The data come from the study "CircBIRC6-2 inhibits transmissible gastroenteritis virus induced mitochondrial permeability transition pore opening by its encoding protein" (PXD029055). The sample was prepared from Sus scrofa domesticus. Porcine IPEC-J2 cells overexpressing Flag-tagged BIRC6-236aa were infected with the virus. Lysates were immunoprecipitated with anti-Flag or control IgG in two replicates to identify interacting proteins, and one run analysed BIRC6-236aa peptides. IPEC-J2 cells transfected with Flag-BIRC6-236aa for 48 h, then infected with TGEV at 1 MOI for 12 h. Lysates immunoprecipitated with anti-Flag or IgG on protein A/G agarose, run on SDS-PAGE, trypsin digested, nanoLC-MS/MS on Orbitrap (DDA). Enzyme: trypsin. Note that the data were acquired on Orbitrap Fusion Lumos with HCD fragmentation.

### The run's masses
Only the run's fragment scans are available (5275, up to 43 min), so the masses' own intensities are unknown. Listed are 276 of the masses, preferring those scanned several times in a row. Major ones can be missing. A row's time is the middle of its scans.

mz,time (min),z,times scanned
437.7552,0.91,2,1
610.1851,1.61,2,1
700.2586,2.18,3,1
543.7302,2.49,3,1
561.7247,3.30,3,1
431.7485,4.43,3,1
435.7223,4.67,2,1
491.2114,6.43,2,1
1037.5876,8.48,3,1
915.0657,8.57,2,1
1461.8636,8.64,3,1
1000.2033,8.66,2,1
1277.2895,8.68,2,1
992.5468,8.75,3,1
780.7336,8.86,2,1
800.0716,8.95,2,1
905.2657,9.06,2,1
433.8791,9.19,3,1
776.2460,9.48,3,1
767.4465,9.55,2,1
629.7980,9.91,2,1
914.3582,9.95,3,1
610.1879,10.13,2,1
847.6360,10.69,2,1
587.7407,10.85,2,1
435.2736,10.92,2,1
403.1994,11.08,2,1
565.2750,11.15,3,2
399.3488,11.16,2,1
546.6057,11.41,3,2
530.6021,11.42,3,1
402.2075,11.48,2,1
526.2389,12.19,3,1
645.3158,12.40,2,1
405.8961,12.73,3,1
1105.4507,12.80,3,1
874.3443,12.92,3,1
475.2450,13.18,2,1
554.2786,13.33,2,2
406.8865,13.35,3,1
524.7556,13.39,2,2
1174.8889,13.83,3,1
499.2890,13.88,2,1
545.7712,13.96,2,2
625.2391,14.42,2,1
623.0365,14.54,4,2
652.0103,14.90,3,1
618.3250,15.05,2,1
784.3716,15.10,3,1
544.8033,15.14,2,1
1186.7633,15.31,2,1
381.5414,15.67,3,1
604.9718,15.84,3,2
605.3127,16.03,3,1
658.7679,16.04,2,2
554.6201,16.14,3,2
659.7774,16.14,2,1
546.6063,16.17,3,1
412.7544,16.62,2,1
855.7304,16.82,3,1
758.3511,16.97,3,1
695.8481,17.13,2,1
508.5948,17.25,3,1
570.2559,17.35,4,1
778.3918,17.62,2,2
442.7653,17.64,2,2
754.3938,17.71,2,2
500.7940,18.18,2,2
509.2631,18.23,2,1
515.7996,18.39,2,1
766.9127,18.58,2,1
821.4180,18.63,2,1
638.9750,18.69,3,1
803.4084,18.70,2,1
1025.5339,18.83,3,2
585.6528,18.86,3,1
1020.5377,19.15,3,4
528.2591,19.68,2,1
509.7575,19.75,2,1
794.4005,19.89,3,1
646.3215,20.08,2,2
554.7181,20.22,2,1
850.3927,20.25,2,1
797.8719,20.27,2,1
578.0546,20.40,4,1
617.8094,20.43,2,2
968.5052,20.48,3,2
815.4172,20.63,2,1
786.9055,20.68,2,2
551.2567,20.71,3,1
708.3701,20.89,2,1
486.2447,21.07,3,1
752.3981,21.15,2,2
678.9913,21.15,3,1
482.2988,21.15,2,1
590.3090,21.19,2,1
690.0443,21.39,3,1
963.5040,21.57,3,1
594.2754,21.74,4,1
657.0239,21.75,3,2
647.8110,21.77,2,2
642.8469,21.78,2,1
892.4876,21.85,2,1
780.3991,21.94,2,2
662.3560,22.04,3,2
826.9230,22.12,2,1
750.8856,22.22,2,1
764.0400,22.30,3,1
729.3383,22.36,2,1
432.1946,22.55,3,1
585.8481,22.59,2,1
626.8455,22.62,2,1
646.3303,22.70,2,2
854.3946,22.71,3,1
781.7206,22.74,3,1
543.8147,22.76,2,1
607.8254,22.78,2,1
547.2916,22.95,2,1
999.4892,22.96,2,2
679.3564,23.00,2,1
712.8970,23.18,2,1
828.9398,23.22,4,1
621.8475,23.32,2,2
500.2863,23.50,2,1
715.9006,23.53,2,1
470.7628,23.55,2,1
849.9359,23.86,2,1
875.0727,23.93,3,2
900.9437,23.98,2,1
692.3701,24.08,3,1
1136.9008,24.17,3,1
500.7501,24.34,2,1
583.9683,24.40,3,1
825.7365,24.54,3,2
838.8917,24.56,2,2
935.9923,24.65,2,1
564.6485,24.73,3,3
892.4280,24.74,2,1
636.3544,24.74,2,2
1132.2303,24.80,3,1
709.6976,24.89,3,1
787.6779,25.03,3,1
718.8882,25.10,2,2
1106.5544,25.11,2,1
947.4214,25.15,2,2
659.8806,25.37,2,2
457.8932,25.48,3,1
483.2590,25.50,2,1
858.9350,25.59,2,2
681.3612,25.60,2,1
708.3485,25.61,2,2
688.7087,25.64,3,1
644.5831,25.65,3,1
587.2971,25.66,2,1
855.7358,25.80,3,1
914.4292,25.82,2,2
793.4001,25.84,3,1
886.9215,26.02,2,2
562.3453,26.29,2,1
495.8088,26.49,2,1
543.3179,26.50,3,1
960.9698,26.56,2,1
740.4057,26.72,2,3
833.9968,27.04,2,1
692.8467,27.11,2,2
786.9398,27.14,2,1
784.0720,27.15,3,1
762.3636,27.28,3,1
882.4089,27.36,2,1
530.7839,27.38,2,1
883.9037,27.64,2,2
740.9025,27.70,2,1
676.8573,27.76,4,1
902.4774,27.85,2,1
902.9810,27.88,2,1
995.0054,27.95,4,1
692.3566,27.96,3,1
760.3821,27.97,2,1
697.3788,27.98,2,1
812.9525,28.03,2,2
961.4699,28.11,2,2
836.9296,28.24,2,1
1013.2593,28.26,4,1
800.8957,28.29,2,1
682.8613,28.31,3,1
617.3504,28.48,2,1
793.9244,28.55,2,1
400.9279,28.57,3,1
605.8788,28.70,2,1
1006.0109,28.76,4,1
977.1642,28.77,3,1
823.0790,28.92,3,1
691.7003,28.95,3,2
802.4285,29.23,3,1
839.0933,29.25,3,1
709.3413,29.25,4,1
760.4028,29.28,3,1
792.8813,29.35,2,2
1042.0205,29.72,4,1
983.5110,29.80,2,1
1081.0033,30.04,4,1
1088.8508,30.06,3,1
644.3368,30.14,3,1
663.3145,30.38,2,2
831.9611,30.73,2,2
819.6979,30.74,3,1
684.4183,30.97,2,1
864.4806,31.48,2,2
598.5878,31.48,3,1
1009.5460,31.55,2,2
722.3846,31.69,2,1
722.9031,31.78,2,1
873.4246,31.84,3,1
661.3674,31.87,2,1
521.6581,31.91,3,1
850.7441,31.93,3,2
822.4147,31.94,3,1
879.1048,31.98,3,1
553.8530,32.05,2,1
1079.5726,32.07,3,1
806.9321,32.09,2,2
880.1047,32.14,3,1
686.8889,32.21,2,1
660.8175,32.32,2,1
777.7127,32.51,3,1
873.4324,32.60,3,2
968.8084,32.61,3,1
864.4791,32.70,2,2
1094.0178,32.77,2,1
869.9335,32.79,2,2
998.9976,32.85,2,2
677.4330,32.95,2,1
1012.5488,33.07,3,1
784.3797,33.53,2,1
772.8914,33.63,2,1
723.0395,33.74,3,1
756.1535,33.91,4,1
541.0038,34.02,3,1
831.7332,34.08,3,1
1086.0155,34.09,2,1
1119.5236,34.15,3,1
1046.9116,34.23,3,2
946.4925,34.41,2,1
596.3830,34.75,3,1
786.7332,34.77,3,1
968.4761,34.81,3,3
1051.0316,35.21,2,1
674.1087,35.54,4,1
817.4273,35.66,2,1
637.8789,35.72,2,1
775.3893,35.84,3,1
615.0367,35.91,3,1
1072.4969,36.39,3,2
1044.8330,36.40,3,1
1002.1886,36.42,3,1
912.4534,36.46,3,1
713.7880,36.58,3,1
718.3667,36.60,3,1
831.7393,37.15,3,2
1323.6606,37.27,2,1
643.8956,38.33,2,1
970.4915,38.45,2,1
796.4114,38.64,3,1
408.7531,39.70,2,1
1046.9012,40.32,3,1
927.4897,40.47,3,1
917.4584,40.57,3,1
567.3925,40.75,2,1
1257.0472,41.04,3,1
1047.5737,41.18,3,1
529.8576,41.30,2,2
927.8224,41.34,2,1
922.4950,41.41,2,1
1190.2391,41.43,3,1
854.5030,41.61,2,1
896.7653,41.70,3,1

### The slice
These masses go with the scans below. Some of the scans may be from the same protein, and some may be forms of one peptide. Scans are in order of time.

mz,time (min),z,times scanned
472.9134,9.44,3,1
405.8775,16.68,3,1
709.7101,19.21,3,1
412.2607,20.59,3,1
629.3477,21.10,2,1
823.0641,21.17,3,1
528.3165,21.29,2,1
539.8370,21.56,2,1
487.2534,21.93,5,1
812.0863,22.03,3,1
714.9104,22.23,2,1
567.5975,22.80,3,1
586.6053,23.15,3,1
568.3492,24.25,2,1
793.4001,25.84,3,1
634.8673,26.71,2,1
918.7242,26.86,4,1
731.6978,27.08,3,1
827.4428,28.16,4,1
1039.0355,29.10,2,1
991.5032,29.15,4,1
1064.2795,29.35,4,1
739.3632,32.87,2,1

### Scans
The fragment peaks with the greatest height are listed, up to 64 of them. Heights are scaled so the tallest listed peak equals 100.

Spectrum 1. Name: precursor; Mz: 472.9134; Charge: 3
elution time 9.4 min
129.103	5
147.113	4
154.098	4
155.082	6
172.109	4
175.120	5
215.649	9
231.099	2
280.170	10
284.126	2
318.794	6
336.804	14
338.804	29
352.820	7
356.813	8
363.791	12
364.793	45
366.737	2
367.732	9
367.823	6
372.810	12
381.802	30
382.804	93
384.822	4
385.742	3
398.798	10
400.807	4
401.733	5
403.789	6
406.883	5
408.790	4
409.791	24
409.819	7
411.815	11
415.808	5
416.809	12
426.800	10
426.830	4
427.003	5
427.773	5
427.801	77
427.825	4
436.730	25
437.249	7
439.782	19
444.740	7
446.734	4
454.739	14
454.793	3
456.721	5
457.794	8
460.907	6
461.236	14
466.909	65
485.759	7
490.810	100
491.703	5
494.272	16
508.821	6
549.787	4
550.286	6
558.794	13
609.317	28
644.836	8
Labelled peaks: a2 172.109, y1 175.120, y3^2 215.649, y4^2 280.170, b3-17 284.126, y6^2 401.733, y7^2 437.249, p-18^3 466.909, y8-17^2 485.759, y8^2 494.272, y9-18^2 549.787, y9-17^2 550.286, y9^2 558.794, y10^2 609.317, y11^2 644.836
Interpretation: QATENAKDEVRR
Est. probability: 0.99

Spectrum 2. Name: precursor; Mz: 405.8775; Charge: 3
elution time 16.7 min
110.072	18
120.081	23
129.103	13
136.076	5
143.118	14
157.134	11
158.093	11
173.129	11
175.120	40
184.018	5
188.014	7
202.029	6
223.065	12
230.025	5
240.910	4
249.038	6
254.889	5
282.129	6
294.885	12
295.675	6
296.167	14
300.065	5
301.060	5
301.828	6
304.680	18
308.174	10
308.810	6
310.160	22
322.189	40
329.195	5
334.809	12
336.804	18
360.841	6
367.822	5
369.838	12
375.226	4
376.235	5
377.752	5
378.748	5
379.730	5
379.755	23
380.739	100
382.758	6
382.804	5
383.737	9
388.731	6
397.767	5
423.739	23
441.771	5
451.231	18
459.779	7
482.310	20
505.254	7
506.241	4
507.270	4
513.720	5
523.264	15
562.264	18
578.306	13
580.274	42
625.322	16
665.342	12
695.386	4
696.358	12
Labelled peaks: imm. H 110.072, imm. F 120.081, a2 143.118, y1-17 158.093, y1 175.120, y4-17^2 282.129, b3 308.174, y2 322.189, y3 451.231, b5-18 505.254, b5-17 506.241, b5 523.264, y4-18 562.264, y4 580.274
Interpretation: GLHQSIEEFR
Est. probability: 0.99

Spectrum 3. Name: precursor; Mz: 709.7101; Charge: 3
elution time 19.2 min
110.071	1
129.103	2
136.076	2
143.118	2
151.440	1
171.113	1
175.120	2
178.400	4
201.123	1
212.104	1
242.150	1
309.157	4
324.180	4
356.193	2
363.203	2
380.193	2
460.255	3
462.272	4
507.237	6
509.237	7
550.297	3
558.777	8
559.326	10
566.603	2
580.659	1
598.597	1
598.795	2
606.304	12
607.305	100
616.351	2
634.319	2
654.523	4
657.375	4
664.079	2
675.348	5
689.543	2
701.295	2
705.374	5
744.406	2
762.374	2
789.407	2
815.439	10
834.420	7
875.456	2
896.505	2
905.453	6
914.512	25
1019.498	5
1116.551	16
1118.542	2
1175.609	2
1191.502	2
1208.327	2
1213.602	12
Labelled peaks: a2 143.118, b2 171.113, y1 175.120, internal-PN 212.104, internal-PPN 309.157, b4 356.193, internal-PPPA 363.203, internal-QGPP 380.193, internal-PPPPA 460.255, internal-PPPAV 462.272, y4 507.237, internal-PPNAE 509.237, b6 550.297, y10^2 558.777, internal-PPPPAV 559.326, y11-17^2 598.795, y5 606.304, y11^2 607.305, y6 705.374, b8 744.406, y15^2 789.407, b9 815.439, y7 834.420, b10-18 896.505, y8 905.453, b10 914.512, y9 1019.498, y10 1116.551, y11 1213.602
Interpretation: AVQGPPPPAVPPNAEVVAC[Carbamidomethyl]TR
Est. probability: 0.99

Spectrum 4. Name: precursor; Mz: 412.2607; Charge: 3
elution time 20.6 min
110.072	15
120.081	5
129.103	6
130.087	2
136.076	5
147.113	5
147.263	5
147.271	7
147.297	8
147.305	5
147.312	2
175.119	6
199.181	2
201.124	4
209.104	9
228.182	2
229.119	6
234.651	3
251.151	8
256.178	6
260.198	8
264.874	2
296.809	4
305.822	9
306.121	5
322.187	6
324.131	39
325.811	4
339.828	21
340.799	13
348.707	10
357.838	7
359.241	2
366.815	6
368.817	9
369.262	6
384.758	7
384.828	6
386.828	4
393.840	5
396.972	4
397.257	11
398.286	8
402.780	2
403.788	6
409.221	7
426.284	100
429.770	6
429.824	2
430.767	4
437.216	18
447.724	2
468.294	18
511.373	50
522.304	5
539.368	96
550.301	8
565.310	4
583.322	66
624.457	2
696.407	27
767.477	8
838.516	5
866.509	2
Labelled peaks: imm. H 110.072, y1-18 129.103, y1-17 130.087, y1 147.113, internal-LD-28 201.124, internal-AH 209.104, a2 228.182, internal-LD 229.119, y4^2 234.651, internal-HL 251.151, b2 256.178, y2 260.198, internal-AHL 322.187, internal-DAH 324.131, y6^2 348.707, b3 369.262, y3 397.257, a4 398.286, b4 426.284, internal-LDAH 437.216, y4 468.294, a5 511.373, b5 539.368, y5-18 565.310, y5 583.322, y6 696.407, b7 767.477, b8 838.516, y8 866.509
Interpretation: RVLGLLDAHLK
Est. probability: 0.99

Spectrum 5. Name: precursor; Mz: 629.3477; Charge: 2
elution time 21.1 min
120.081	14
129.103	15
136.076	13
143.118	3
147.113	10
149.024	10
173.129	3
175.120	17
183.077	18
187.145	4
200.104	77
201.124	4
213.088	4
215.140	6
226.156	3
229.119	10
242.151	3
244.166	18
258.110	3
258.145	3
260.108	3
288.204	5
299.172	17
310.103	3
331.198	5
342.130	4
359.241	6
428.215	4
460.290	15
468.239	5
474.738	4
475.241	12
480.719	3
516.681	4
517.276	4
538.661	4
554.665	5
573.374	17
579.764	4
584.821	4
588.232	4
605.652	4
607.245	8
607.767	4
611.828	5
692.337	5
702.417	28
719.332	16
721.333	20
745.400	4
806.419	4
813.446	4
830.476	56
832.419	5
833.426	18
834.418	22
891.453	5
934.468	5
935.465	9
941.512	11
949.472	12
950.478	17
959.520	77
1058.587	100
Labelled peaks: y1 175.120, b2-17 183.077, internal-LT-28 187.145, b2 200.104, internal-VE-28 201.124, internal-LT 215.140, internal-VE 229.119, internal-EQ 258.110, y2 288.204, b3 299.172, y3 359.241, b4 428.215, y4 460.290, y5 573.374, y10-18^2 584.821, y6 702.417, y7-17 813.446, y7 830.476, y8-18 941.512, y8 959.520, y9 1058.587
Interpretation: AQVEQELTALR
Est. probability: 0.99

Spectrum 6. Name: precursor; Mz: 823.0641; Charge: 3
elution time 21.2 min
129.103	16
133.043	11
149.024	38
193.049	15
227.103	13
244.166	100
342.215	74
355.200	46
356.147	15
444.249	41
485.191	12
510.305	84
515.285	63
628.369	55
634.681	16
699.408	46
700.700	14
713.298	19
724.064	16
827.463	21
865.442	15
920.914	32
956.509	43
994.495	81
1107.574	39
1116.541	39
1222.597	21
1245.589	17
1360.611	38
Labelled peaks: y1-18 129.103, imm. C(cam) 133.043, internal-PE 227.103, y2 244.166, b4 342.215, y3-18 355.200, internal-PEE 356.147, y4 444.249, internal-PEEE 485.191, b6 510.305, y5 515.285, y6 628.369, y7 699.408, internal-PEEELD 713.298, y8 827.463, b9 865.442, y9 956.509, b10 994.495, b11 1107.574, y10 1116.541, b12 1222.597, y11 1245.589, y12 1360.611
Interpretation: KAAAPAPEEELDEC[Carbamidomethyl]EQALAAEPK
Est. probability: 0.99

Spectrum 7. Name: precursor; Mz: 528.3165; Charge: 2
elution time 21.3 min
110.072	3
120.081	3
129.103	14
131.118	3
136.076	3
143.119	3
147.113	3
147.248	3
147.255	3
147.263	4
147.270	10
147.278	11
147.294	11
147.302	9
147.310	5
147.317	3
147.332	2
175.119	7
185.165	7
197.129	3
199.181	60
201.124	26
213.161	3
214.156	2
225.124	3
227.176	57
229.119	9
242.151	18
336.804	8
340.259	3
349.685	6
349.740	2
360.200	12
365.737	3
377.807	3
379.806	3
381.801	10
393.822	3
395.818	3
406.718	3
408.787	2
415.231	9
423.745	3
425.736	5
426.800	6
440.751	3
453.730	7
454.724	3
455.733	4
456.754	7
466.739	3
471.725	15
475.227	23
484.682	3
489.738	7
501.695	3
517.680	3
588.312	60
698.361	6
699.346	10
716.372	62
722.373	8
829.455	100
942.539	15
Labelled peaks: y1 175.119, a2 199.181, internal-ID-28 201.124, internal-LQ-28 214.156, b2 227.176, internal-ID 229.119, internal-LQ 242.151, b3 340.259, y6-18^2 349.685, y3 360.200, y7-17^2 406.718, y7^2 415.231, y4 475.227, y5 588.312, y6-18 698.361, y6-17 699.346, y6 716.372, y7 829.455, y8 942.539
Interpretation: ILLQIDNAR
Est. probability: 0.80
Also possible: LILQIDNAR, probability 0.15
I/L variants: identical fragment masses.

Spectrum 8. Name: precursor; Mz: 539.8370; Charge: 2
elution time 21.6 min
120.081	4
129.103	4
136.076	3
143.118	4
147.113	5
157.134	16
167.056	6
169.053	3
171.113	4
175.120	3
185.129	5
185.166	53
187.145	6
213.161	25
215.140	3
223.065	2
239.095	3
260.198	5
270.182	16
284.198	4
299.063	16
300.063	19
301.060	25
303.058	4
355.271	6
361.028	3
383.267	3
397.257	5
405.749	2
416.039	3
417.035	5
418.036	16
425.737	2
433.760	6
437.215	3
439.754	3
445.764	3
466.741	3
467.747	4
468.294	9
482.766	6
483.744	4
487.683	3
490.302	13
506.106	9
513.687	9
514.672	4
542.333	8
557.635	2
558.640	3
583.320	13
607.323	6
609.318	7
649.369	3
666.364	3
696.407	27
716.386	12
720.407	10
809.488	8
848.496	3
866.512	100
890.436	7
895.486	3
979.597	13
Against scan 4, the neutral mass is about 156.10 Da lighter. The peaks in common include scan 4's y1, y2, y3, y4, y5, y6 and y8. Moved by the same mass: scan 4's b3 to 213.161 (b2 here), b4 to 270.182 (b3 here), b5 to 383.267 (b4 here).
Labelled peaks: y1-18 129.103, internal-LG-28 143.118, y1 147.113, internal-LG 171.113, a2 185.166, b2 213.161, y2 260.198, b3 270.182, internal-LGL 284.198, a4 355.271, b4 383.267, y3 397.257, y8^2 433.760, internal-LDAH 437.215, y4 468.294, y9^2 490.302, y5 583.320, y6 696.407, y7 809.488, y8-18 848.496, y8 866.512, y9 979.597
Interpretation: VLGLLDAHLK
Est. probability: 0.99

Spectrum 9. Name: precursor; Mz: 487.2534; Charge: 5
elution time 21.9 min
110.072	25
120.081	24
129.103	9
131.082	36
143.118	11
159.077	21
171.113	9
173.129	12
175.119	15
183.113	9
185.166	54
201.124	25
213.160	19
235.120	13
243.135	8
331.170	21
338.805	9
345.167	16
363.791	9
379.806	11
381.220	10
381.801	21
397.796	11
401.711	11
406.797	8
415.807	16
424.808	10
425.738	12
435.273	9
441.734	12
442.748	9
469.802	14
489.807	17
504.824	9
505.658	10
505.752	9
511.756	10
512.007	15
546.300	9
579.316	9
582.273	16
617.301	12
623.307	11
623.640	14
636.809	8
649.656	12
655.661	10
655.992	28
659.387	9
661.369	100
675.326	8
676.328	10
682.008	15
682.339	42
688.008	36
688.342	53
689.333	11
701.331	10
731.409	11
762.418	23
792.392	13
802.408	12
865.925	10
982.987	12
Labelled peaks: imm. H 110.072, imm. F 120.081, y1 175.119, a2 185.166, b2 213.160, y3 435.273, y4-18 546.300, y15^3 623.307, b17^3 623.640, y16^3 655.661, y5 661.369, y17^3 688.008, y17^3 13C 688.342, y6 762.418, y13^2 792.392, y14^2 865.925, y16^2 982.987
Interpretation: VLSAPPHFHFGQTNHTPEFLR
Est. probability: 0.99

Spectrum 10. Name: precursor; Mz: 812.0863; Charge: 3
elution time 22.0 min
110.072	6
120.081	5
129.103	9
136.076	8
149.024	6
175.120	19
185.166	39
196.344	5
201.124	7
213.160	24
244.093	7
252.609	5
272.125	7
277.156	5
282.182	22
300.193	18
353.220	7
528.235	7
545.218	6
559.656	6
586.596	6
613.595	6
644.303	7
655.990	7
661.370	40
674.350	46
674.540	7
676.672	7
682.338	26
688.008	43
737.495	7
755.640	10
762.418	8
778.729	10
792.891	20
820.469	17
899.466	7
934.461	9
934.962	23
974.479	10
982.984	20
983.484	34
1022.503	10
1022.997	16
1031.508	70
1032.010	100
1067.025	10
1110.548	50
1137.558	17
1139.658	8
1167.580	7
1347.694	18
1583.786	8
Labelled peaks: imm. H 110.072, imm. F 120.081, y1 175.120, a2 185.166, internal-LS 201.124, b2 213.160, b3-18 282.182, b3 300.193, b4-18 353.220, y5 661.370, y6 762.418, y15^2 934.461, b17^2 934.962, y16^2 982.984, y16^2 13C 983.484, y17-18^2 1022.503, y17-17^2 1022.997, y17^2 1031.508, y17^2 13C 1032.010, y18^2 1067.025, y19^2 1110.548, y13 1583.786
Interpretation: VLSAPPHFHFGQTNHTPEFLR with an M+2 precursor
Est. probability: 0.99

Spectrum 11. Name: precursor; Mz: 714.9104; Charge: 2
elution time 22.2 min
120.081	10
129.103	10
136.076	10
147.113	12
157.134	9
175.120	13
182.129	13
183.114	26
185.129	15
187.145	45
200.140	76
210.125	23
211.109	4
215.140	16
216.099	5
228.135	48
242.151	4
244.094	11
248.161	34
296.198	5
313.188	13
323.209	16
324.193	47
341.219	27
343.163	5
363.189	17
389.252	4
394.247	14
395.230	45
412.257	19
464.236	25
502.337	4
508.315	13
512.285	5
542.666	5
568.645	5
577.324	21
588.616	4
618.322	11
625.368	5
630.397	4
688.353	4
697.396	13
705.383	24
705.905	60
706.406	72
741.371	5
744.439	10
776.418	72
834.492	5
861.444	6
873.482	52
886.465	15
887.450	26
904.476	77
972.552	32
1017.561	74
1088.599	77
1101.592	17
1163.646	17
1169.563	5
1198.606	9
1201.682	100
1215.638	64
Labelled peaks: y1-18 129.103, y1 147.113, internal-LA-28 157.134, internal-LA 185.129, internal-LT-28 187.145, a2 200.140, b2-18 210.125, b2-17 211.109, internal-LT 215.140, b2 228.135, internal-LQ 242.151, y2 248.161, internal-ALQ 313.188, b3-18 323.209, b3-17 324.193, b3 341.219, y3 363.189, b4-18 394.247, b4-17 395.230, b4 412.257, y4 464.236, b5-17 508.315, y5 577.324, y6-17 688.353, y6 705.383, p-18^2 705.905, p-18^2 13C 706.406, y7 776.418, b8-18 834.492, y8-18 886.465, y8-17 887.450, y8 904.476, y9 1017.561, y10 1088.599, b11-18 1163.646, y11 1201.682
Interpretation: QVLALQAQLTDTK
Est. probability: 0.99

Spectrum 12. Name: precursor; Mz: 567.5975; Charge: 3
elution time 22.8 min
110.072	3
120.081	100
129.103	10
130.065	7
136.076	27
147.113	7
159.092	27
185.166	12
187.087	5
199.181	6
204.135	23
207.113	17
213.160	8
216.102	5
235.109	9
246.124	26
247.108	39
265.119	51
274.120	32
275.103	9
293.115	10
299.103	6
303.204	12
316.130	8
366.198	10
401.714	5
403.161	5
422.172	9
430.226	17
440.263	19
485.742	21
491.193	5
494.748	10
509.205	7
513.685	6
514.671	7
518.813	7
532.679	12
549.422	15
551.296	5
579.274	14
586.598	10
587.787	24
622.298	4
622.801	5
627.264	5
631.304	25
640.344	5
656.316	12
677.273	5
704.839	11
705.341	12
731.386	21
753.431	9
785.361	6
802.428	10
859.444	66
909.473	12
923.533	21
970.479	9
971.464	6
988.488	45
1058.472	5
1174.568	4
Labelled peaks: imm. H 110.072, imm. F 120.081, y1-18 129.103, imm. Y 136.076, y1 147.113, imm. W 159.092, y2 204.135, internal-FS-28 207.113, internal-FS 235.109, internal-SW-28 246.124, a2 265.119, internal-SW 274.120, b2-18 275.103, b2 293.115, y3 303.204, internal-WE 316.130, y6^2 366.198, y7^2 401.714, internal-SWE 403.161, b3-18 422.172, y8^2 430.226, y4 440.263, y9-18^2 485.742, y9^2 494.748, b4-18 509.205, y5-17 551.296, y10-17^2 579.274, y10^2 587.787, y11-18^2 622.298, y11-18^2 13C 622.801, y11^2 631.304, y12^2 704.839, y12^2 13C 705.341, y6 731.386, y7 802.428, y8 859.444, y9-18 970.479, y9-17 971.464, y9 988.488, y10 1174.568
Interpretation: EYFSWEGAYQHVGK
Est. probability: 0.99

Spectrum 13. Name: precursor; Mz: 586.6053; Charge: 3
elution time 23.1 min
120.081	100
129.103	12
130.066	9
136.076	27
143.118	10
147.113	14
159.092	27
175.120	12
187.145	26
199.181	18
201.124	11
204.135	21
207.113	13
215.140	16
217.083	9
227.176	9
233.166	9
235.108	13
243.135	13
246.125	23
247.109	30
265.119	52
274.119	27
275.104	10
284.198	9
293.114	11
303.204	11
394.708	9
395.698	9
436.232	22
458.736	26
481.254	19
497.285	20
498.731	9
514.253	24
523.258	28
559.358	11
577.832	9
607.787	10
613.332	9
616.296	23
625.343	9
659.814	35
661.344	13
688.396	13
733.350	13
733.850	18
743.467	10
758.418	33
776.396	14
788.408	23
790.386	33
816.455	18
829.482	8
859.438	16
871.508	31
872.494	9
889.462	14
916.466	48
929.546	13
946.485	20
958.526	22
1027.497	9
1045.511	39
Relative to scan 12, the neutral mass is about 57.02 Da heavier. Recurring here: that scan's b2, y1, y2 and y3. Moved by the same mass, divided by the ion's charge: scan 12's y4 to 497.285, y6 to 788.408, y6^2 to 394.708, y7 to 859.438, y8 to 916.466.
Labelled peaks: imm. F 120.081, y1-18 129.103, imm. Y 136.076, y1 147.113, imm. W 159.092, y2 204.135, internal-FS-28 207.113, internal-FS 235.108, internal-SW-28 246.125, a2 265.119, internal-SW 274.119, b2-18 275.104, b2 293.114, y3 303.204, y6^2 394.708, y8^2 458.736, y4 497.285, y9-18^2 514.253, y9^2 523.258, y10-17^2 607.787, y10^2 616.296, y5 625.343, y11^2 659.814, y12^2 733.350, y12^2 13C 733.850, y6 788.408, y7 859.438, y8 916.466, y9-18 1027.497, y9 1045.511
Interpretation: EYFSWEGAYQH[Carbamidomethyl]VGK
Est. probability: 0.90

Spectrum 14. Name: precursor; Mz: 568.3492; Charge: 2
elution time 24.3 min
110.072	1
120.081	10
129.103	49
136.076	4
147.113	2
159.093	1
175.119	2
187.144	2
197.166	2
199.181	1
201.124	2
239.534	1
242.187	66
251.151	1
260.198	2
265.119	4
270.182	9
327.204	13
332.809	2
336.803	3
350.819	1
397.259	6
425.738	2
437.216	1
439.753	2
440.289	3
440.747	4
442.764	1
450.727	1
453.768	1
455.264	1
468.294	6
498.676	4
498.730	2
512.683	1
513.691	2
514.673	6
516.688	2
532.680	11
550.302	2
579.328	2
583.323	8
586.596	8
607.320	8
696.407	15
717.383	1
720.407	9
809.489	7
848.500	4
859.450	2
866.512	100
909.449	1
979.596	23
Compared with scan 8, this peptide measures about 57.02 Da heavier. Shared peaks include scan 8's y2, y3, y4, y5, y6, y7, y8 and y9. Shifted by that mass: scan 8's b2 to 270.182, b3 to 327.204, b4 to 440.289.
Labelled peaks: imm. H 110.072, a1 129.103, y1 147.113, a2 242.187, internal-HL 251.151, y2 260.198, b2 270.182, b3 327.204, y3 397.259, internal-LDAH 437.216, b4 440.289, y4 468.294, y5 583.323, y6 696.407, y7 809.489, y8-18 848.500, y8 866.512, y9 979.596
Interpretation: [Carbamidomethyl]-VLGLLDAHLK
Est. probability: 0.85
Also possible: something else, probability 0.15

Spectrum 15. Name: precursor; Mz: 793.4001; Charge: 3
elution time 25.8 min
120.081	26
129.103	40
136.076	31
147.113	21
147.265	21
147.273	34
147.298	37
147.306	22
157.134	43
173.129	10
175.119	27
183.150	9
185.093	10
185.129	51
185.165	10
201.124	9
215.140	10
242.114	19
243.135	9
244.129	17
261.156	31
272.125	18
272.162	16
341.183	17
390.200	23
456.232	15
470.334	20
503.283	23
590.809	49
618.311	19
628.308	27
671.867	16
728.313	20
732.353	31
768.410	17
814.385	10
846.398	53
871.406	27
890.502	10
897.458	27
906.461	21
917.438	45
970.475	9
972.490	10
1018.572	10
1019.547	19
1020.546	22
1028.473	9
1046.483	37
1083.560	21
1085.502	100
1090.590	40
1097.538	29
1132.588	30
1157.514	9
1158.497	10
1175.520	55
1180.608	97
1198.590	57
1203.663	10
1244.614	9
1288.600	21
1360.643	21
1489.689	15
Labelled peaks: y1 175.119, internal-VDG 272.125, y4 456.232, y11^2 590.809, b6 628.308, y7 768.410, b7 814.385, b8 871.406, y8 897.458, b9 970.475, y10 1083.560, b10 1085.502, y11 1180.608, b11 1198.590
Interpretation: RVDGAEWGVDLPSVEAQLGSHR
Est. probability: 0.99
Looks chimeric with: LASYLDKVQALEEANNDLENK, charge 3, m/z 793.07; its peaks: y1 147.113, b2 185.129, y2 261.156, b3 272.162, y3 390.200, y4 503.283, y5 618.311, y6 732.353, y7 846.398, b8 890.502, y8 917.438, y9 1046.483, y10 1175.520, y11 1288.600

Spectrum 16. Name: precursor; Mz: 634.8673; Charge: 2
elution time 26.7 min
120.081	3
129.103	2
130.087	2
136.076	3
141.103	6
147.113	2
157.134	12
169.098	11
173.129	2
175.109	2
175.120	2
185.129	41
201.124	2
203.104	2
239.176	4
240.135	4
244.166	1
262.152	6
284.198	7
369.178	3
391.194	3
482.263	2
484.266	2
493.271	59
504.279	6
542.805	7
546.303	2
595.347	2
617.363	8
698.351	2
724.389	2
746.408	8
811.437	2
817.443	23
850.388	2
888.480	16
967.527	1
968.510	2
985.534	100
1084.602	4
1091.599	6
Labelled peaks: internal-PA-28 141.103, a2 157.134, internal-PA 169.098, y1 175.120, b2 185.129, internal-PAA 240.135, y2 262.152, b3 284.198, internal-PAAE 369.178, y3 391.194, internal-PAAEL 482.263, y9-18^2 484.266, y9^2 493.271, y4 504.279, y10^2 542.805, internal-PAAELL 595.347, y5 617.363, y6 746.408, y7 817.443, y8 888.480, y9-18 967.527, y9-17 968.510, y9 985.534, y10 1084.602
Interpretation: ALVPAAELLESR
Est. probability: 0.99

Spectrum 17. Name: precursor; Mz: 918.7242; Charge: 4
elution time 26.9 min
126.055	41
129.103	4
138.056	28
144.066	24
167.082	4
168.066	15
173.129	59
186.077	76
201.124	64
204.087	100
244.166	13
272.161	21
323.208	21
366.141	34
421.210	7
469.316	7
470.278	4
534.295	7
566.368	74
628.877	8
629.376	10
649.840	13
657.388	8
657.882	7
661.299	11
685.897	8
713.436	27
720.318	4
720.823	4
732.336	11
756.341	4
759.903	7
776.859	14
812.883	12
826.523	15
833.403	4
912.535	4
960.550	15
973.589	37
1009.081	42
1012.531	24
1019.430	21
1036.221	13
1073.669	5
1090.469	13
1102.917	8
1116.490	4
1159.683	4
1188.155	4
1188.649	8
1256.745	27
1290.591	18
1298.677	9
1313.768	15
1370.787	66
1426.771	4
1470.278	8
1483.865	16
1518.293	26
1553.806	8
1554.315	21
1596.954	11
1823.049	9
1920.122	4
Labelled peaks: y1-18 129.103, HexNAc fragment oxonium 138.056, HexNAc fragment oxonium 144.066, HexNAc-2H2O oxonium 168.066, a2 173.129, HexNAc-H2O oxonium 186.077, b2 201.124, HexNAc oxonium 204.087, y2 244.166, b3 272.161, internal-PPK 323.208, HexHexNAc oxonium 366.141, internal-PPPE 421.210, y4 469.316, internal-FPPK 470.278, internal-PPPEL 534.295, y5 566.368, y11^2 628.877, y11^2 13C 629.376, y12^2 657.388, internal-PSTC[Carbamidomethyl]SK 661.299, y13^2 685.897, y6 713.436, y7 826.523, y18^2 960.550, y8 973.589, y19^2 1009.081, y28^3 1012.531, y29^3 1036.221, Y0^3 1102.917, y10 1159.683, y22^2 1188.155, y22^2 13C 1188.649, y11 1256.745, b12 1290.591, y12 1313.768, y13 1370.787, y14 1483.865, y28^2 1518.293, y29^2 1553.806, y29^2 13C 1554.315, y15 1596.954, y17 1823.049, y18 1920.122
Interpretation: TVAPSTC[Carbamidomethyl]SKPTC[Carbamidomethyl]PPPELLGGPSVFIFPPKPK and O-linked sugar of composition HexNAc1Hex1 (+365.132 Da), position not fixed by the fragments
Est. probability: 0.90

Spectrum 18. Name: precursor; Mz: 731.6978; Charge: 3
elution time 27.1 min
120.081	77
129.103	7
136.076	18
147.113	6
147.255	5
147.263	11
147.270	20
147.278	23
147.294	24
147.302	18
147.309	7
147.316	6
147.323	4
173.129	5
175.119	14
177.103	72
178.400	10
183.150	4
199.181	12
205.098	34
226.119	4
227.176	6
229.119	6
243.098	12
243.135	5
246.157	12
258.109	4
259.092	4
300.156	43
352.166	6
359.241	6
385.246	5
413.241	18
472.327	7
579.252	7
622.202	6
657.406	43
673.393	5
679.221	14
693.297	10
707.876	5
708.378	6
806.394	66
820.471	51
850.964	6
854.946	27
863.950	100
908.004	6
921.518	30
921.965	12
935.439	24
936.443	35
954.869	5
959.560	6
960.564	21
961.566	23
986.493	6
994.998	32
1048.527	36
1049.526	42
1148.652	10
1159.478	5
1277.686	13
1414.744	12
Labelled peaks: imm. F 120.081, imm. Y 136.076, y1 175.119, a2 177.103, internal-LL-28 199.181, b2 205.098, internal-LL 227.176, y2 246.157, b3 352.166, y3 359.241, y4 472.327, internal-PNTHE 579.252, y6 657.406, internal-PNTHEN 693.297, y12^2 707.876, y12^2 13C 708.378, y7 820.471, y15-18^2 854.946, y15^2 863.950, y8 921.518, y17-17^2 986.493, y17^2 994.998, y10 1148.652, b10 1159.478, y11 1277.686, y12 1414.744
Interpretation: GFFDPNTHENLTYGQLLAR
Est. probability: 0.99
Looks chimeric with: ADLLLEPFSHYR, charge 2, m/z 730.88; its peaks: b3 300.156, b4 413.241, y6 806.394, y7 935.439, y8 1048.527

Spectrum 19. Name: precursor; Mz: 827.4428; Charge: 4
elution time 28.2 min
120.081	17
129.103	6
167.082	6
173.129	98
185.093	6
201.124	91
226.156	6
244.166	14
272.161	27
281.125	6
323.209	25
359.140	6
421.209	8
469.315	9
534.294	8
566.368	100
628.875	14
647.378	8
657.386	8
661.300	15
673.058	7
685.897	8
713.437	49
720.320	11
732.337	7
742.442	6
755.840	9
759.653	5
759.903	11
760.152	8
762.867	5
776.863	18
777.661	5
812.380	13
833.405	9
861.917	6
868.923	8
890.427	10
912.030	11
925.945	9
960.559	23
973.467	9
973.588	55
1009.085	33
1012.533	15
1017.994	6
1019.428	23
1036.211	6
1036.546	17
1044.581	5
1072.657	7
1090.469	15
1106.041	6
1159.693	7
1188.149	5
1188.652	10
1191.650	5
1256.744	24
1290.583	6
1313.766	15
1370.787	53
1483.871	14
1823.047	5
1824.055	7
Labelled peaks: imm. F 120.081, y1-18 129.103, internal-PS-18 167.082, a2 173.129, internal-PS 185.093, b2 201.124, y2-18 226.156, y2 244.166, b3 272.161, internal-PPK 323.209, internal-PTC[Carbamidomethyl] 359.140, internal-PPPE 421.209, y4 469.315, internal-PPPEL 534.294, y5 566.368, y11^2 628.875, internal-PPPELL 647.378, y12^2 657.386, internal-PSTC[Carbamidomethyl]SK 661.300, y19^3 673.058, y13^2 685.897, y6 713.437, y14^2 742.442, y28^4 759.653, y28^4 13C 759.903, y28^4 13C2 760.152, y17^2 912.030, y18^2 960.559, y8 973.588, y19^2 1009.085, y28^3 1012.533, y29^3 1036.211, y29^3 13C 1036.546, y9 1072.657, y10 1159.693, y22^2 1188.149, y22^2 13C 1188.652, y11 1256.744, b12 1290.583, y12 1313.766, y13 1370.787, y14 1483.871, y17 1823.047, y17 13C 1824.055
Interpretation: TVAPSTC[Carbamidomethyl]SKPTC[Carbamidomethyl]PPPELLGGPSVFIFPPKPK
Est. probability: 0.99

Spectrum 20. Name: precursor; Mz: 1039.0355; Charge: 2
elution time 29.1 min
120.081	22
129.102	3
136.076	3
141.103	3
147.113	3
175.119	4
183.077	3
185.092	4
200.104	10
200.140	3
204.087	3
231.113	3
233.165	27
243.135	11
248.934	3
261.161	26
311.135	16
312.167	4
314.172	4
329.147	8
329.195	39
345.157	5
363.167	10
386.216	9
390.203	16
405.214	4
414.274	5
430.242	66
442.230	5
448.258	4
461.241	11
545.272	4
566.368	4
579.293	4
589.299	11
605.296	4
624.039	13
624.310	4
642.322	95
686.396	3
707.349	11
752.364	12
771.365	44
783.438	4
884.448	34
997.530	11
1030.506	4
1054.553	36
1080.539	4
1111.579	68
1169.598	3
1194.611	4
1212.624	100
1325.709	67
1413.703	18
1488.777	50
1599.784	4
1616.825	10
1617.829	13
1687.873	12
Labelled peaks: imm. F 120.081, imm. Y 136.076, y1 175.119, internal-AQ 200.104, a2 233.165, internal-LE 243.135, b2 261.161, internal-EAQ-18 311.135, y3-17 312.167, internal-LEA 314.172, internal-EAQ 329.147, y3 329.195, internal-AQY 363.167, b3 390.203, internal-QYL 405.214, y4 430.242, internal-LEAQ 442.230, b4 461.241, y5 545.272, b5 589.299, y6-18 624.310, y6 642.322, b6 752.364, y7 771.365, y8 884.448, y9 997.530, y10 1054.553, b10 1080.539, y11 1111.579, y12-18 1194.611, y12 1212.624, y13 1325.709, y14 1488.777, y15 1616.825, y15 13C 1617.829, y16 1687.873
Interpretation: FLEAQYLTGGLIEPDTPGR
Est. probability: 0.99

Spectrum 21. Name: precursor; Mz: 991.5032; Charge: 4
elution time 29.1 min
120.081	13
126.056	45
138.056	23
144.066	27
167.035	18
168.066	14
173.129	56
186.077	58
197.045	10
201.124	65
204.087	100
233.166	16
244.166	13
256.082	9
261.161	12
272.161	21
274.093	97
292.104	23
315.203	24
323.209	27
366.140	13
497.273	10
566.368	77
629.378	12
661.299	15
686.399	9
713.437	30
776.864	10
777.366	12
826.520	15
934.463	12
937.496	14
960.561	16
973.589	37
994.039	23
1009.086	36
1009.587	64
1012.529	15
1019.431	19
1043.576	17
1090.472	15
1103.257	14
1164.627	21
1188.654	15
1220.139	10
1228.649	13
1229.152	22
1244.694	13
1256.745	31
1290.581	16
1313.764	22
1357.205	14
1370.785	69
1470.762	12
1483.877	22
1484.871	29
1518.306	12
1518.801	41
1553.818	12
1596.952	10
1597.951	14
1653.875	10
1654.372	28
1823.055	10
Labelled peaks: imm. F 120.081, HexNAc fragment oxonium 138.056, HexNAc fragment oxonium 144.066, HexNAc-2H2O oxonium 168.066, a2 173.129, HexNAc-H2O oxonium 186.077, b2 201.124, HexNAc oxonium 204.087, internal-FI-28 233.166, y2 244.166, internal-FI 261.161, b3 272.161, NeuAc-H2O oxonium 274.093, NeuAc oxonium 292.104, internal-PPK 323.209, HexHexNAc oxonium 366.140, y5 566.368, internal-PSTC[Carbamidomethyl]SK 661.299, y6 713.437, y7 826.520, y18^2 960.561, y8 973.589, y19^2 1009.086, y19^2 13C 1009.587, y28^3 1012.529, y11 1256.745, b12 1290.581, y12 1313.764, y13 1370.785, y14 1483.877, y14 13C 1484.871, y28^2 1518.306, y28^2 13C 1518.801, y29^2 1553.818, y15 1596.952, y15 13C 1597.951, Y0^2 1653.875, Y0^2 13C 1654.372, y17 1823.055
Interpretation: TVAPSTC[Carbamidomethyl]SKPTC[Carbamidomethyl]PPPELLGGPSVFIFPPKPK + O-linked sugar of composition HexNAc1Hex1NeuAc1 (+656.228 Da) (site open)
Est. probability: 0.90

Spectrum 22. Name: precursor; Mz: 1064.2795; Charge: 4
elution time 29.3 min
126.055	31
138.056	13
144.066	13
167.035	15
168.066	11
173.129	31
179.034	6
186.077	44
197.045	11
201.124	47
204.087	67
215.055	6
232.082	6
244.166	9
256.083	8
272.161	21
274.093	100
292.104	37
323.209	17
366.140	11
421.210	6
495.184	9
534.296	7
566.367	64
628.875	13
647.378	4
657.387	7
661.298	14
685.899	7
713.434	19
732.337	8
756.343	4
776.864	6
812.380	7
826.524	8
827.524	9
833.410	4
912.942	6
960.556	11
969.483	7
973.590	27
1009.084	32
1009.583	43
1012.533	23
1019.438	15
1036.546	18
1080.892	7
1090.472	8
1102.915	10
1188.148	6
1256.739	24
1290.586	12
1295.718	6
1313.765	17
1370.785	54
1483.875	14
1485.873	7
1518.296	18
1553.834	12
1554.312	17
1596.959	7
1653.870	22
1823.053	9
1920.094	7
Labelled peaks: HexNAc fragment oxonium 138.056, HexNAc fragment oxonium 144.066, HexNAc-2H2O oxonium 168.066, a2 173.129, HexNAc-H2O oxonium 186.077, b2 201.124, HexNAc oxonium 204.087, y2 244.166, b3 272.161, NeuAc-H2O oxonium 274.093, NeuAc oxonium 292.104, internal-PPK 323.209, HexHexNAc oxonium 366.140, internal-PPPE 421.210, internal-PPPEL 534.296, y5 566.367, y11^2 628.875, internal-PPPELL 647.378, y12^2 657.387, internal-PSTC[Carbamidomethyl]SK 661.298, y13^2 685.899, y6 713.434, y7 826.524, y7 13C 827.524, y18^2 960.556, y8 973.590, y19^2 1009.084, y19^2 13C 1009.583, y28^3 1012.533, Y0^3 1102.915, y22^2 1188.148, y11 1256.739, b12 1290.586, y24^2 1295.718, y12 1313.765, y13 1370.785, y14 1483.875, y28^2 1518.296, y15 1596.959, Y0^2 1653.870, y17 1823.053, y18 1920.094
Interpretation: TVAPSTC[Carbamidomethyl]SKPTC[Carbamidomethyl]PPPELLGGPSVFIFPPKPK, carrying O-linked sugar of composition HexNAc1Hex1NeuAc2 (+947.323 Da) at an undetermined site
Est. probability: 0.90

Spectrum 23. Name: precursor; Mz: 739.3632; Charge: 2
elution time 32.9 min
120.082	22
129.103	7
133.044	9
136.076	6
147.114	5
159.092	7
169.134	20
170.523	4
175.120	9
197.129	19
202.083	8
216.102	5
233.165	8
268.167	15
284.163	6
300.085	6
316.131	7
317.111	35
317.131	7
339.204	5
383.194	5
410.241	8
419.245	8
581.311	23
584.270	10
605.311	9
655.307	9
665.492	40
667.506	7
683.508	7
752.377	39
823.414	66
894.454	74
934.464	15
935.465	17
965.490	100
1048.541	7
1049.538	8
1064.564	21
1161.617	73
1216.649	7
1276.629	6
Labelled peaks: imm. F 120.082, internal-PV-28 169.134, y1 175.120, internal-PV 197.129, b2 202.083, internal-PVA 268.167, b3-17 300.085, b3 317.111, internal-PVAA 339.204, internal-DPVA 383.194, internal-PVAAA 410.241, y3 419.245, y11^2 581.311, b6 584.270, y5 605.311, b7 655.307, y6 752.377, y7 823.414, y8 894.454, y9 965.490, y10 1064.564, y11 1161.617, y12 1276.629
Interpretation: SNDPVAAAFADMLR
Est. probability: 0.99

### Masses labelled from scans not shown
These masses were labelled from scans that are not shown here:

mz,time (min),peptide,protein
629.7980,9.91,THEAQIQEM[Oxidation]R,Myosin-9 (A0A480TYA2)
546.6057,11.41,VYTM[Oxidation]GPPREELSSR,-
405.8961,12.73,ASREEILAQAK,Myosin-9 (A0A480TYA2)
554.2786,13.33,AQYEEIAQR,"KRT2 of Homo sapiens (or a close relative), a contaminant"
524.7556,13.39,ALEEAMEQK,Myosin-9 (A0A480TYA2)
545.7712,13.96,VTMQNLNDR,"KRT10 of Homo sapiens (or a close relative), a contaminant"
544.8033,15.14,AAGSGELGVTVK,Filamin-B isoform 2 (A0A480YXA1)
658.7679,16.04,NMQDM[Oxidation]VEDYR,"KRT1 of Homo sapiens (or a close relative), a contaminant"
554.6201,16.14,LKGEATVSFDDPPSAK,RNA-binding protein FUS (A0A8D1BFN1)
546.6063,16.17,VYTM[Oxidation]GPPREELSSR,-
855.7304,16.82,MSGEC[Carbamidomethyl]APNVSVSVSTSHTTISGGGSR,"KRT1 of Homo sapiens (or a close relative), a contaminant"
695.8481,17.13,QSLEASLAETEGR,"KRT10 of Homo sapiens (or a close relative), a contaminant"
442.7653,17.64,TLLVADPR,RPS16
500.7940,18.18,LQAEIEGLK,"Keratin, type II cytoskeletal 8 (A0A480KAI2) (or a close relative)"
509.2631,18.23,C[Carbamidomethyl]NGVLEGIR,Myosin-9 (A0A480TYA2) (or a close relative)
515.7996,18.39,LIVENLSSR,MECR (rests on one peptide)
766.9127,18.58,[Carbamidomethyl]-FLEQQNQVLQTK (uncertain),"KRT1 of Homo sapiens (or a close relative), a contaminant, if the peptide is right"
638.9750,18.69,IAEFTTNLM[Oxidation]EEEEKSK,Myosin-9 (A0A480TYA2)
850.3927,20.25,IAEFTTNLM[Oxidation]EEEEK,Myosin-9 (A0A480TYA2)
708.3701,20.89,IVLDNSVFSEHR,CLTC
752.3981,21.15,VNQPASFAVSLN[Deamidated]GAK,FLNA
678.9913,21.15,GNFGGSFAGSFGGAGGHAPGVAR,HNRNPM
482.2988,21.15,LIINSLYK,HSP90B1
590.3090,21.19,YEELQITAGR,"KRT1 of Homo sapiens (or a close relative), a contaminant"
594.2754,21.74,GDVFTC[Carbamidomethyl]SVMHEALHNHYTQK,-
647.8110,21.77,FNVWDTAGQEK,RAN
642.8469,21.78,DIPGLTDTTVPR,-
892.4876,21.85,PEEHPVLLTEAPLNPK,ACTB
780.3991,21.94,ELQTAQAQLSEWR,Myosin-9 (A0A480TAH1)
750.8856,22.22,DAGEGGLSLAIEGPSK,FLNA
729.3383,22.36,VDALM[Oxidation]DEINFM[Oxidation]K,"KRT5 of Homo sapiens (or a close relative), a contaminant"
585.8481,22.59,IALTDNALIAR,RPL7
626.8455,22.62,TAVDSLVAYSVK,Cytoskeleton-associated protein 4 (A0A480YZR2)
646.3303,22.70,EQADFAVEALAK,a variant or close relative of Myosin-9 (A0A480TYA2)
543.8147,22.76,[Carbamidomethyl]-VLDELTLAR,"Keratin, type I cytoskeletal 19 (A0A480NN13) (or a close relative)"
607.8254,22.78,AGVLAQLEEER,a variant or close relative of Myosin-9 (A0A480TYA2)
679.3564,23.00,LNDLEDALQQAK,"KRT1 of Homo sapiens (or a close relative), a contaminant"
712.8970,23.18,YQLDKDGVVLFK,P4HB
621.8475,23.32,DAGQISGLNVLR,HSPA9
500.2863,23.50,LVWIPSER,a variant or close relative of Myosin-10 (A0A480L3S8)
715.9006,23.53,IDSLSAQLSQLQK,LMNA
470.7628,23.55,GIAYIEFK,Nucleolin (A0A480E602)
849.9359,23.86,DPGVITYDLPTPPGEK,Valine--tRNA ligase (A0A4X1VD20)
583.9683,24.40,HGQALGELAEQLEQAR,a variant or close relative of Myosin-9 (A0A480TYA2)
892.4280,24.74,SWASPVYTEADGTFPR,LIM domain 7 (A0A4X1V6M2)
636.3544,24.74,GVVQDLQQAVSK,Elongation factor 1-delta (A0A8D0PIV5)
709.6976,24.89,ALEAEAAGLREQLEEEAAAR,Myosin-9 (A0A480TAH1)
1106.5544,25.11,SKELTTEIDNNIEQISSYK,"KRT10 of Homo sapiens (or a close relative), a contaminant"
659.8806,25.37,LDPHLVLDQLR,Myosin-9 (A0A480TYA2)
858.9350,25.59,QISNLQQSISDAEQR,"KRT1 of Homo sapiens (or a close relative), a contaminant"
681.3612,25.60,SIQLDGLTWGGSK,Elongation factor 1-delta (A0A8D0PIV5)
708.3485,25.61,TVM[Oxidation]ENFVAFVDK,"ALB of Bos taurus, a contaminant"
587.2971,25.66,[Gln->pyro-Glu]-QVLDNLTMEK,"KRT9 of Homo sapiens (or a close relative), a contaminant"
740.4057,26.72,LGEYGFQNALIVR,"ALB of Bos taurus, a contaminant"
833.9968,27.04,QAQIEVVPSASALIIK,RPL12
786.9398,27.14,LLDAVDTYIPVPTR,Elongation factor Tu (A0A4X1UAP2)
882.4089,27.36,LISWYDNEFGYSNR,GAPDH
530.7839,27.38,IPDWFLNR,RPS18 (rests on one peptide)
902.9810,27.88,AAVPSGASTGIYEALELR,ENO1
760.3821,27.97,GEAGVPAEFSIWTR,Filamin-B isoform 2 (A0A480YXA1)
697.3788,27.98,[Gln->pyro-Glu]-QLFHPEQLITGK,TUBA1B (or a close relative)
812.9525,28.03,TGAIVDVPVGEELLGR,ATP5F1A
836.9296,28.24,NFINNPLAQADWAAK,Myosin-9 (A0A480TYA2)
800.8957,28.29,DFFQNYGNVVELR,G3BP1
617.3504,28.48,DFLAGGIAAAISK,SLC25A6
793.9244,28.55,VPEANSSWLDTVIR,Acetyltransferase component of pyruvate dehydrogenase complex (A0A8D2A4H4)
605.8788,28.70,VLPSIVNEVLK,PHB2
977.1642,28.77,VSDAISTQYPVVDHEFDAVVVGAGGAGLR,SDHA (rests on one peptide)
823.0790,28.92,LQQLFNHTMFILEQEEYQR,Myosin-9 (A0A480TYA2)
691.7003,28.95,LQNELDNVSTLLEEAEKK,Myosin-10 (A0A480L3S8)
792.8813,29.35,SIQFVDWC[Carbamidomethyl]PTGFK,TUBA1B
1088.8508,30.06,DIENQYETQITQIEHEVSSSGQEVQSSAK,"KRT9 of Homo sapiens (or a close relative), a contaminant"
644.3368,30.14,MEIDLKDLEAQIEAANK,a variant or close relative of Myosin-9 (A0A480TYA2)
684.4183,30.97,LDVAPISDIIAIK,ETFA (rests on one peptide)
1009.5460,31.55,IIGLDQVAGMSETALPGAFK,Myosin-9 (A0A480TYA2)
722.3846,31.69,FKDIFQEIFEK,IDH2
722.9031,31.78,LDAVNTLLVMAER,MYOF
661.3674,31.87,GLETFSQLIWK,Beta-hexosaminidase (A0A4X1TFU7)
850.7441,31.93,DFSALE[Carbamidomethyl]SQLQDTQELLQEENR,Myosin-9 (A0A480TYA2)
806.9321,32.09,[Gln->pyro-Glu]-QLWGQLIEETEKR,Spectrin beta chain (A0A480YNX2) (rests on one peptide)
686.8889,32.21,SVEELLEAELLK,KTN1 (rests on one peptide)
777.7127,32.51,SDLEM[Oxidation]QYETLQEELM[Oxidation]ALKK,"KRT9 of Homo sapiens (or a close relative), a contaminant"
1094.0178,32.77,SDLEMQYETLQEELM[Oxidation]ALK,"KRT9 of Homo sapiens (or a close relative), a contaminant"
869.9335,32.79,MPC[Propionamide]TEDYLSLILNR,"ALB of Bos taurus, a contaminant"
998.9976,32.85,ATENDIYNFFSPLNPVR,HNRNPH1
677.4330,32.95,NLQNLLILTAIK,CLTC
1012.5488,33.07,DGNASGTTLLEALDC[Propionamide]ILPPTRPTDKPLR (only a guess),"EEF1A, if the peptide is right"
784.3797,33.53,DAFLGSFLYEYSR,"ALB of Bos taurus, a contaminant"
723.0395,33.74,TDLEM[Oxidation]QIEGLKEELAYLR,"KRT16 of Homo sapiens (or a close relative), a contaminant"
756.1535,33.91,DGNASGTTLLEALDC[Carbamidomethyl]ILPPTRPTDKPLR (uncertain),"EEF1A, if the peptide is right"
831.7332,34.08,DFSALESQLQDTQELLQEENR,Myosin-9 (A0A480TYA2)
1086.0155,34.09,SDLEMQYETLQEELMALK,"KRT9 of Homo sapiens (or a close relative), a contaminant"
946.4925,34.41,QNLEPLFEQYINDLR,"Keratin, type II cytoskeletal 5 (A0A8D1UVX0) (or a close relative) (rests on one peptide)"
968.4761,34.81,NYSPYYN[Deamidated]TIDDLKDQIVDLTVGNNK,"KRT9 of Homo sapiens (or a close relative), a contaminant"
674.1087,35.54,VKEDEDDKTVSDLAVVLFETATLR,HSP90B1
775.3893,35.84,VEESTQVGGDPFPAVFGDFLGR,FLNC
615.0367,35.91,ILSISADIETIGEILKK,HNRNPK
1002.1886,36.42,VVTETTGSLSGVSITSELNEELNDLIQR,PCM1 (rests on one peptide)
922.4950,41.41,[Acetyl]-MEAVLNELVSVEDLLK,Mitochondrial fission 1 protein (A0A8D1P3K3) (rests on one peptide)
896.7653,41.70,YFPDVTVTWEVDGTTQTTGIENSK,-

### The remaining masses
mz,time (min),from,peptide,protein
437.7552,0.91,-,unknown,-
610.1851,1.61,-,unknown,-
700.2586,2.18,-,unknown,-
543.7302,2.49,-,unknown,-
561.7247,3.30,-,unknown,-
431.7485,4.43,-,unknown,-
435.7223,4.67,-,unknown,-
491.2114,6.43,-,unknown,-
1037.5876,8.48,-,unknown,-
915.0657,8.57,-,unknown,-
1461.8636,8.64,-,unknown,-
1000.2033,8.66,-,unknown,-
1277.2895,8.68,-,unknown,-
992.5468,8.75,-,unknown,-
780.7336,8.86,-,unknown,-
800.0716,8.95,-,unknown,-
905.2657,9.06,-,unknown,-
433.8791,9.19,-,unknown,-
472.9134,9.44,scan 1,QATENAKDEVRR,EEF1G
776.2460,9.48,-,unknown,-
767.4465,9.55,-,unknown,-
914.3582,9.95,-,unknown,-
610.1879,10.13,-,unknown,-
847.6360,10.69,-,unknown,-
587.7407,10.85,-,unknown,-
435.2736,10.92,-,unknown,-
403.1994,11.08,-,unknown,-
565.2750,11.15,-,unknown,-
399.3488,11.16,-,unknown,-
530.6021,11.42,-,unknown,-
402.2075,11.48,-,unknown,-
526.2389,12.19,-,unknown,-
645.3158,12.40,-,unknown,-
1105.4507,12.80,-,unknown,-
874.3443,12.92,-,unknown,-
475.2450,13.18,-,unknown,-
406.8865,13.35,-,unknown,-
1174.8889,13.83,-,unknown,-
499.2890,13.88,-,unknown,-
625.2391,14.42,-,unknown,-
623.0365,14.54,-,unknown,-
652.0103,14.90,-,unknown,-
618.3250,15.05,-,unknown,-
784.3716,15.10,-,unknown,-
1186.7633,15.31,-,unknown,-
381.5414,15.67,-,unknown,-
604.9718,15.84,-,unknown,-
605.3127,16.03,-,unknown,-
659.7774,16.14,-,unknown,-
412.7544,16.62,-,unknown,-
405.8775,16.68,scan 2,GLHQSIEEFR,Plectin (A0A8D0NHE9)
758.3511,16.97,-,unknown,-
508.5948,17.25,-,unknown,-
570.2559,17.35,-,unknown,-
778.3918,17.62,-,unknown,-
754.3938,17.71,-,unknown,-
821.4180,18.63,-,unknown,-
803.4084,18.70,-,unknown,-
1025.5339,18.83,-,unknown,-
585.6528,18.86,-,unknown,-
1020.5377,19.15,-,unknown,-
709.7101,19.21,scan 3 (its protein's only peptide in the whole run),AVQGPPPPAVPPNAEVVAC[Carbamidomethyl]TR,Sjoegren syndrome/scleroderma autoantigen 1 (A0A8D1LJI6) (rests on one peptide)
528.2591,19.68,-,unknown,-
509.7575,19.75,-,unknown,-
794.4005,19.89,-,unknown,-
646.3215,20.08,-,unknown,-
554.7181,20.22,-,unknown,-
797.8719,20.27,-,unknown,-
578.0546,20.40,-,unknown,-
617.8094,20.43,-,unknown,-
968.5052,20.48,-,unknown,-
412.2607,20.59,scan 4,RVLGLLDAHLK,EEF1G
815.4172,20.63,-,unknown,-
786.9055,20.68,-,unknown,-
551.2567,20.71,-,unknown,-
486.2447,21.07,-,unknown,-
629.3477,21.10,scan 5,AQVEQELTALR,Plectin (A0A8D0NHE9)
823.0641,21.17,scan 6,KAAAPAPEEELDEC[Carbamidomethyl]EQALAAEPK,EEF1G
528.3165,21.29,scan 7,ILLQIDNAR (I or L uncertain),"KRT10 of Homo sapiens (or a close relative), a contaminant"
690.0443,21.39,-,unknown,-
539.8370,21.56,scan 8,VLGLLDAHLK,EEF1G
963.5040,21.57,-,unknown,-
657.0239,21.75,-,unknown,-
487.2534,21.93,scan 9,VLSAPPHFHFGQTNHTPEFLR,EEF1G
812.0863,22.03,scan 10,VLSAPPHFHFGQTNHTPEFLR with an M+2 precursor,EEF1G
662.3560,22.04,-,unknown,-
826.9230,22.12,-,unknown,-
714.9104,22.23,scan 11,QVLALQAQLTDTK,Myosin-10 (A0A480L3S8)
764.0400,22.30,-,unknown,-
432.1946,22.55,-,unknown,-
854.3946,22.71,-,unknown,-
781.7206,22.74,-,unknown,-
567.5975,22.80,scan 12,EYFSWEGAYQHVGK,EEF1G
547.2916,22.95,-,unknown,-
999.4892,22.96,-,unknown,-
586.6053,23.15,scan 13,EYFSWEGAYQH[Carbamidomethyl]VGK,EEF1G
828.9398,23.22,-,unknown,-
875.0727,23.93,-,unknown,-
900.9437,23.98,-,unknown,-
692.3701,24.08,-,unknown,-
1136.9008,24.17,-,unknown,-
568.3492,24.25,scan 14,[Carbamidomethyl]-VLGLLDAHLK,EEF1G
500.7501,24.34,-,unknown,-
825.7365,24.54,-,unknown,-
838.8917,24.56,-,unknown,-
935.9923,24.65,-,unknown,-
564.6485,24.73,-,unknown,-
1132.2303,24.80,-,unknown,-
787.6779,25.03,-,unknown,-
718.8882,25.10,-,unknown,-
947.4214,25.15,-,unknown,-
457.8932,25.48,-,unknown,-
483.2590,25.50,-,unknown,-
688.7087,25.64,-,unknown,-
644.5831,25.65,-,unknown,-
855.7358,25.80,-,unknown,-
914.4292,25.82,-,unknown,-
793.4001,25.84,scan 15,RVDGAEWGVDLPSVEAQLGSHR,Plectin (A0A8D0NHE9)
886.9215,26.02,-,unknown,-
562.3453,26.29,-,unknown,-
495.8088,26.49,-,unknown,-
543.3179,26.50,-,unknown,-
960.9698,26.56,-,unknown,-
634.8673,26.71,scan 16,ALVPAAELLESR,Plectin (A0A8D0NHE9)
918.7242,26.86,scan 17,"TVAPSTC[Carbamidomethyl]SKPTC[Carbamidomethyl]PPPELLGGPSVFIFPPKPK, carrying O-linked sugar of composition HexNAc1Hex1 (+365.132 Da) at an undetermined site",-
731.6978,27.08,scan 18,GFFDPNTHENLTYGQLLAR,Plectin (A0A8D0NHE9)
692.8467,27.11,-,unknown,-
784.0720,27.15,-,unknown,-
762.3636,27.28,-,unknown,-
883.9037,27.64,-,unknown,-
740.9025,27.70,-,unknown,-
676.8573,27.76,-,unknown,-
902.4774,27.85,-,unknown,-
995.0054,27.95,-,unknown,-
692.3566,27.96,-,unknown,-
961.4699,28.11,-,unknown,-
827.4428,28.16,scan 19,TVAPSTC[Carbamidomethyl]SKPTC[Carbamidomethyl]PPPELLGGPSVFIFPPKPK,-
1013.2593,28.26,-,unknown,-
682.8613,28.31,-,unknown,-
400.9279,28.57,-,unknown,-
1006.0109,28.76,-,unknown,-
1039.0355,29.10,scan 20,FLEAQYLTGGLIEPDTPGR,Plectin (A0A8D0NHE9)
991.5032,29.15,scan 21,TVAPSTC[Carbamidomethyl]SKPTC[Carbamidomethyl]PPPELLGGPSVFIFPPKPK with O-linked sugar of composition HexNAc1Hex1NeuAc1 (+656.228 Da) (unlocalised),-
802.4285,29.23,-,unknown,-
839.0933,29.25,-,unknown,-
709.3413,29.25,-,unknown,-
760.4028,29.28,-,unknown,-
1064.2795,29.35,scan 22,TVAPSTC[Carbamidomethyl]SKPTC[Carbamidomethyl]PPPELLGGPSVFIFPPKPK with O-linked sugar of composition HexNAc1Hex1NeuAc2 (+947.323 Da) (unlocalised),-
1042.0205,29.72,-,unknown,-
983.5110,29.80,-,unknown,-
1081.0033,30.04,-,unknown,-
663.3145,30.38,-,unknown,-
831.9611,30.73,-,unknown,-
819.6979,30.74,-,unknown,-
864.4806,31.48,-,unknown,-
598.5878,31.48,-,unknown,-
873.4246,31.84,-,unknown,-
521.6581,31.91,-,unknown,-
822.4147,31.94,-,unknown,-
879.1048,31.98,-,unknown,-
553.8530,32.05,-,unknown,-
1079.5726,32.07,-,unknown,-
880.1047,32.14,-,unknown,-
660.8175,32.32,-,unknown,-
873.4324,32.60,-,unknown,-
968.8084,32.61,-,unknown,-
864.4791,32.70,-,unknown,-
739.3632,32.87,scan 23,SNDPVAAAFADMLR,TMOD3
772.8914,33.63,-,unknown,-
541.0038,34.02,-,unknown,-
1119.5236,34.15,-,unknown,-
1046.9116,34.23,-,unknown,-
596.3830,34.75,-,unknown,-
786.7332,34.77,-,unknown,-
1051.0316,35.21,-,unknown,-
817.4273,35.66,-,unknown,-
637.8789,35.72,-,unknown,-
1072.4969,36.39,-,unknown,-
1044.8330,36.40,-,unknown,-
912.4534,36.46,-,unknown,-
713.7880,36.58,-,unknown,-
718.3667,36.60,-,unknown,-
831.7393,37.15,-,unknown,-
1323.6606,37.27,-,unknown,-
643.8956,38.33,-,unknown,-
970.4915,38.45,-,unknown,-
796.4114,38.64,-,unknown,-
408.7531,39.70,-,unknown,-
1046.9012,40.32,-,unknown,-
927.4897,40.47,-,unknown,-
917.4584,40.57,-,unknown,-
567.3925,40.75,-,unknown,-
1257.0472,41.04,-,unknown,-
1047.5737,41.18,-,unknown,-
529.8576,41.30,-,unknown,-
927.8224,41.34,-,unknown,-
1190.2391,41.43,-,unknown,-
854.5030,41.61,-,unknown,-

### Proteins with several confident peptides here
- Scans 1, 4, 6, 8, 9, 10, 12, 13 and 14: 6 peptides of Elongation factor 1-gamma (EEF1G, Q29387). These scans cover residues 26-46, 121-142, 248-270 and 410-423 of its 432 residues.
- Scans 2, 5, 15, 16, 18 and 20: 6 peptides of Plectin (A0A8D0NHE9). These scans cover residues 1322-1353, 2944-2954, 3738-3749, 4270-4288 and 5146-5164 of its 5470 residues.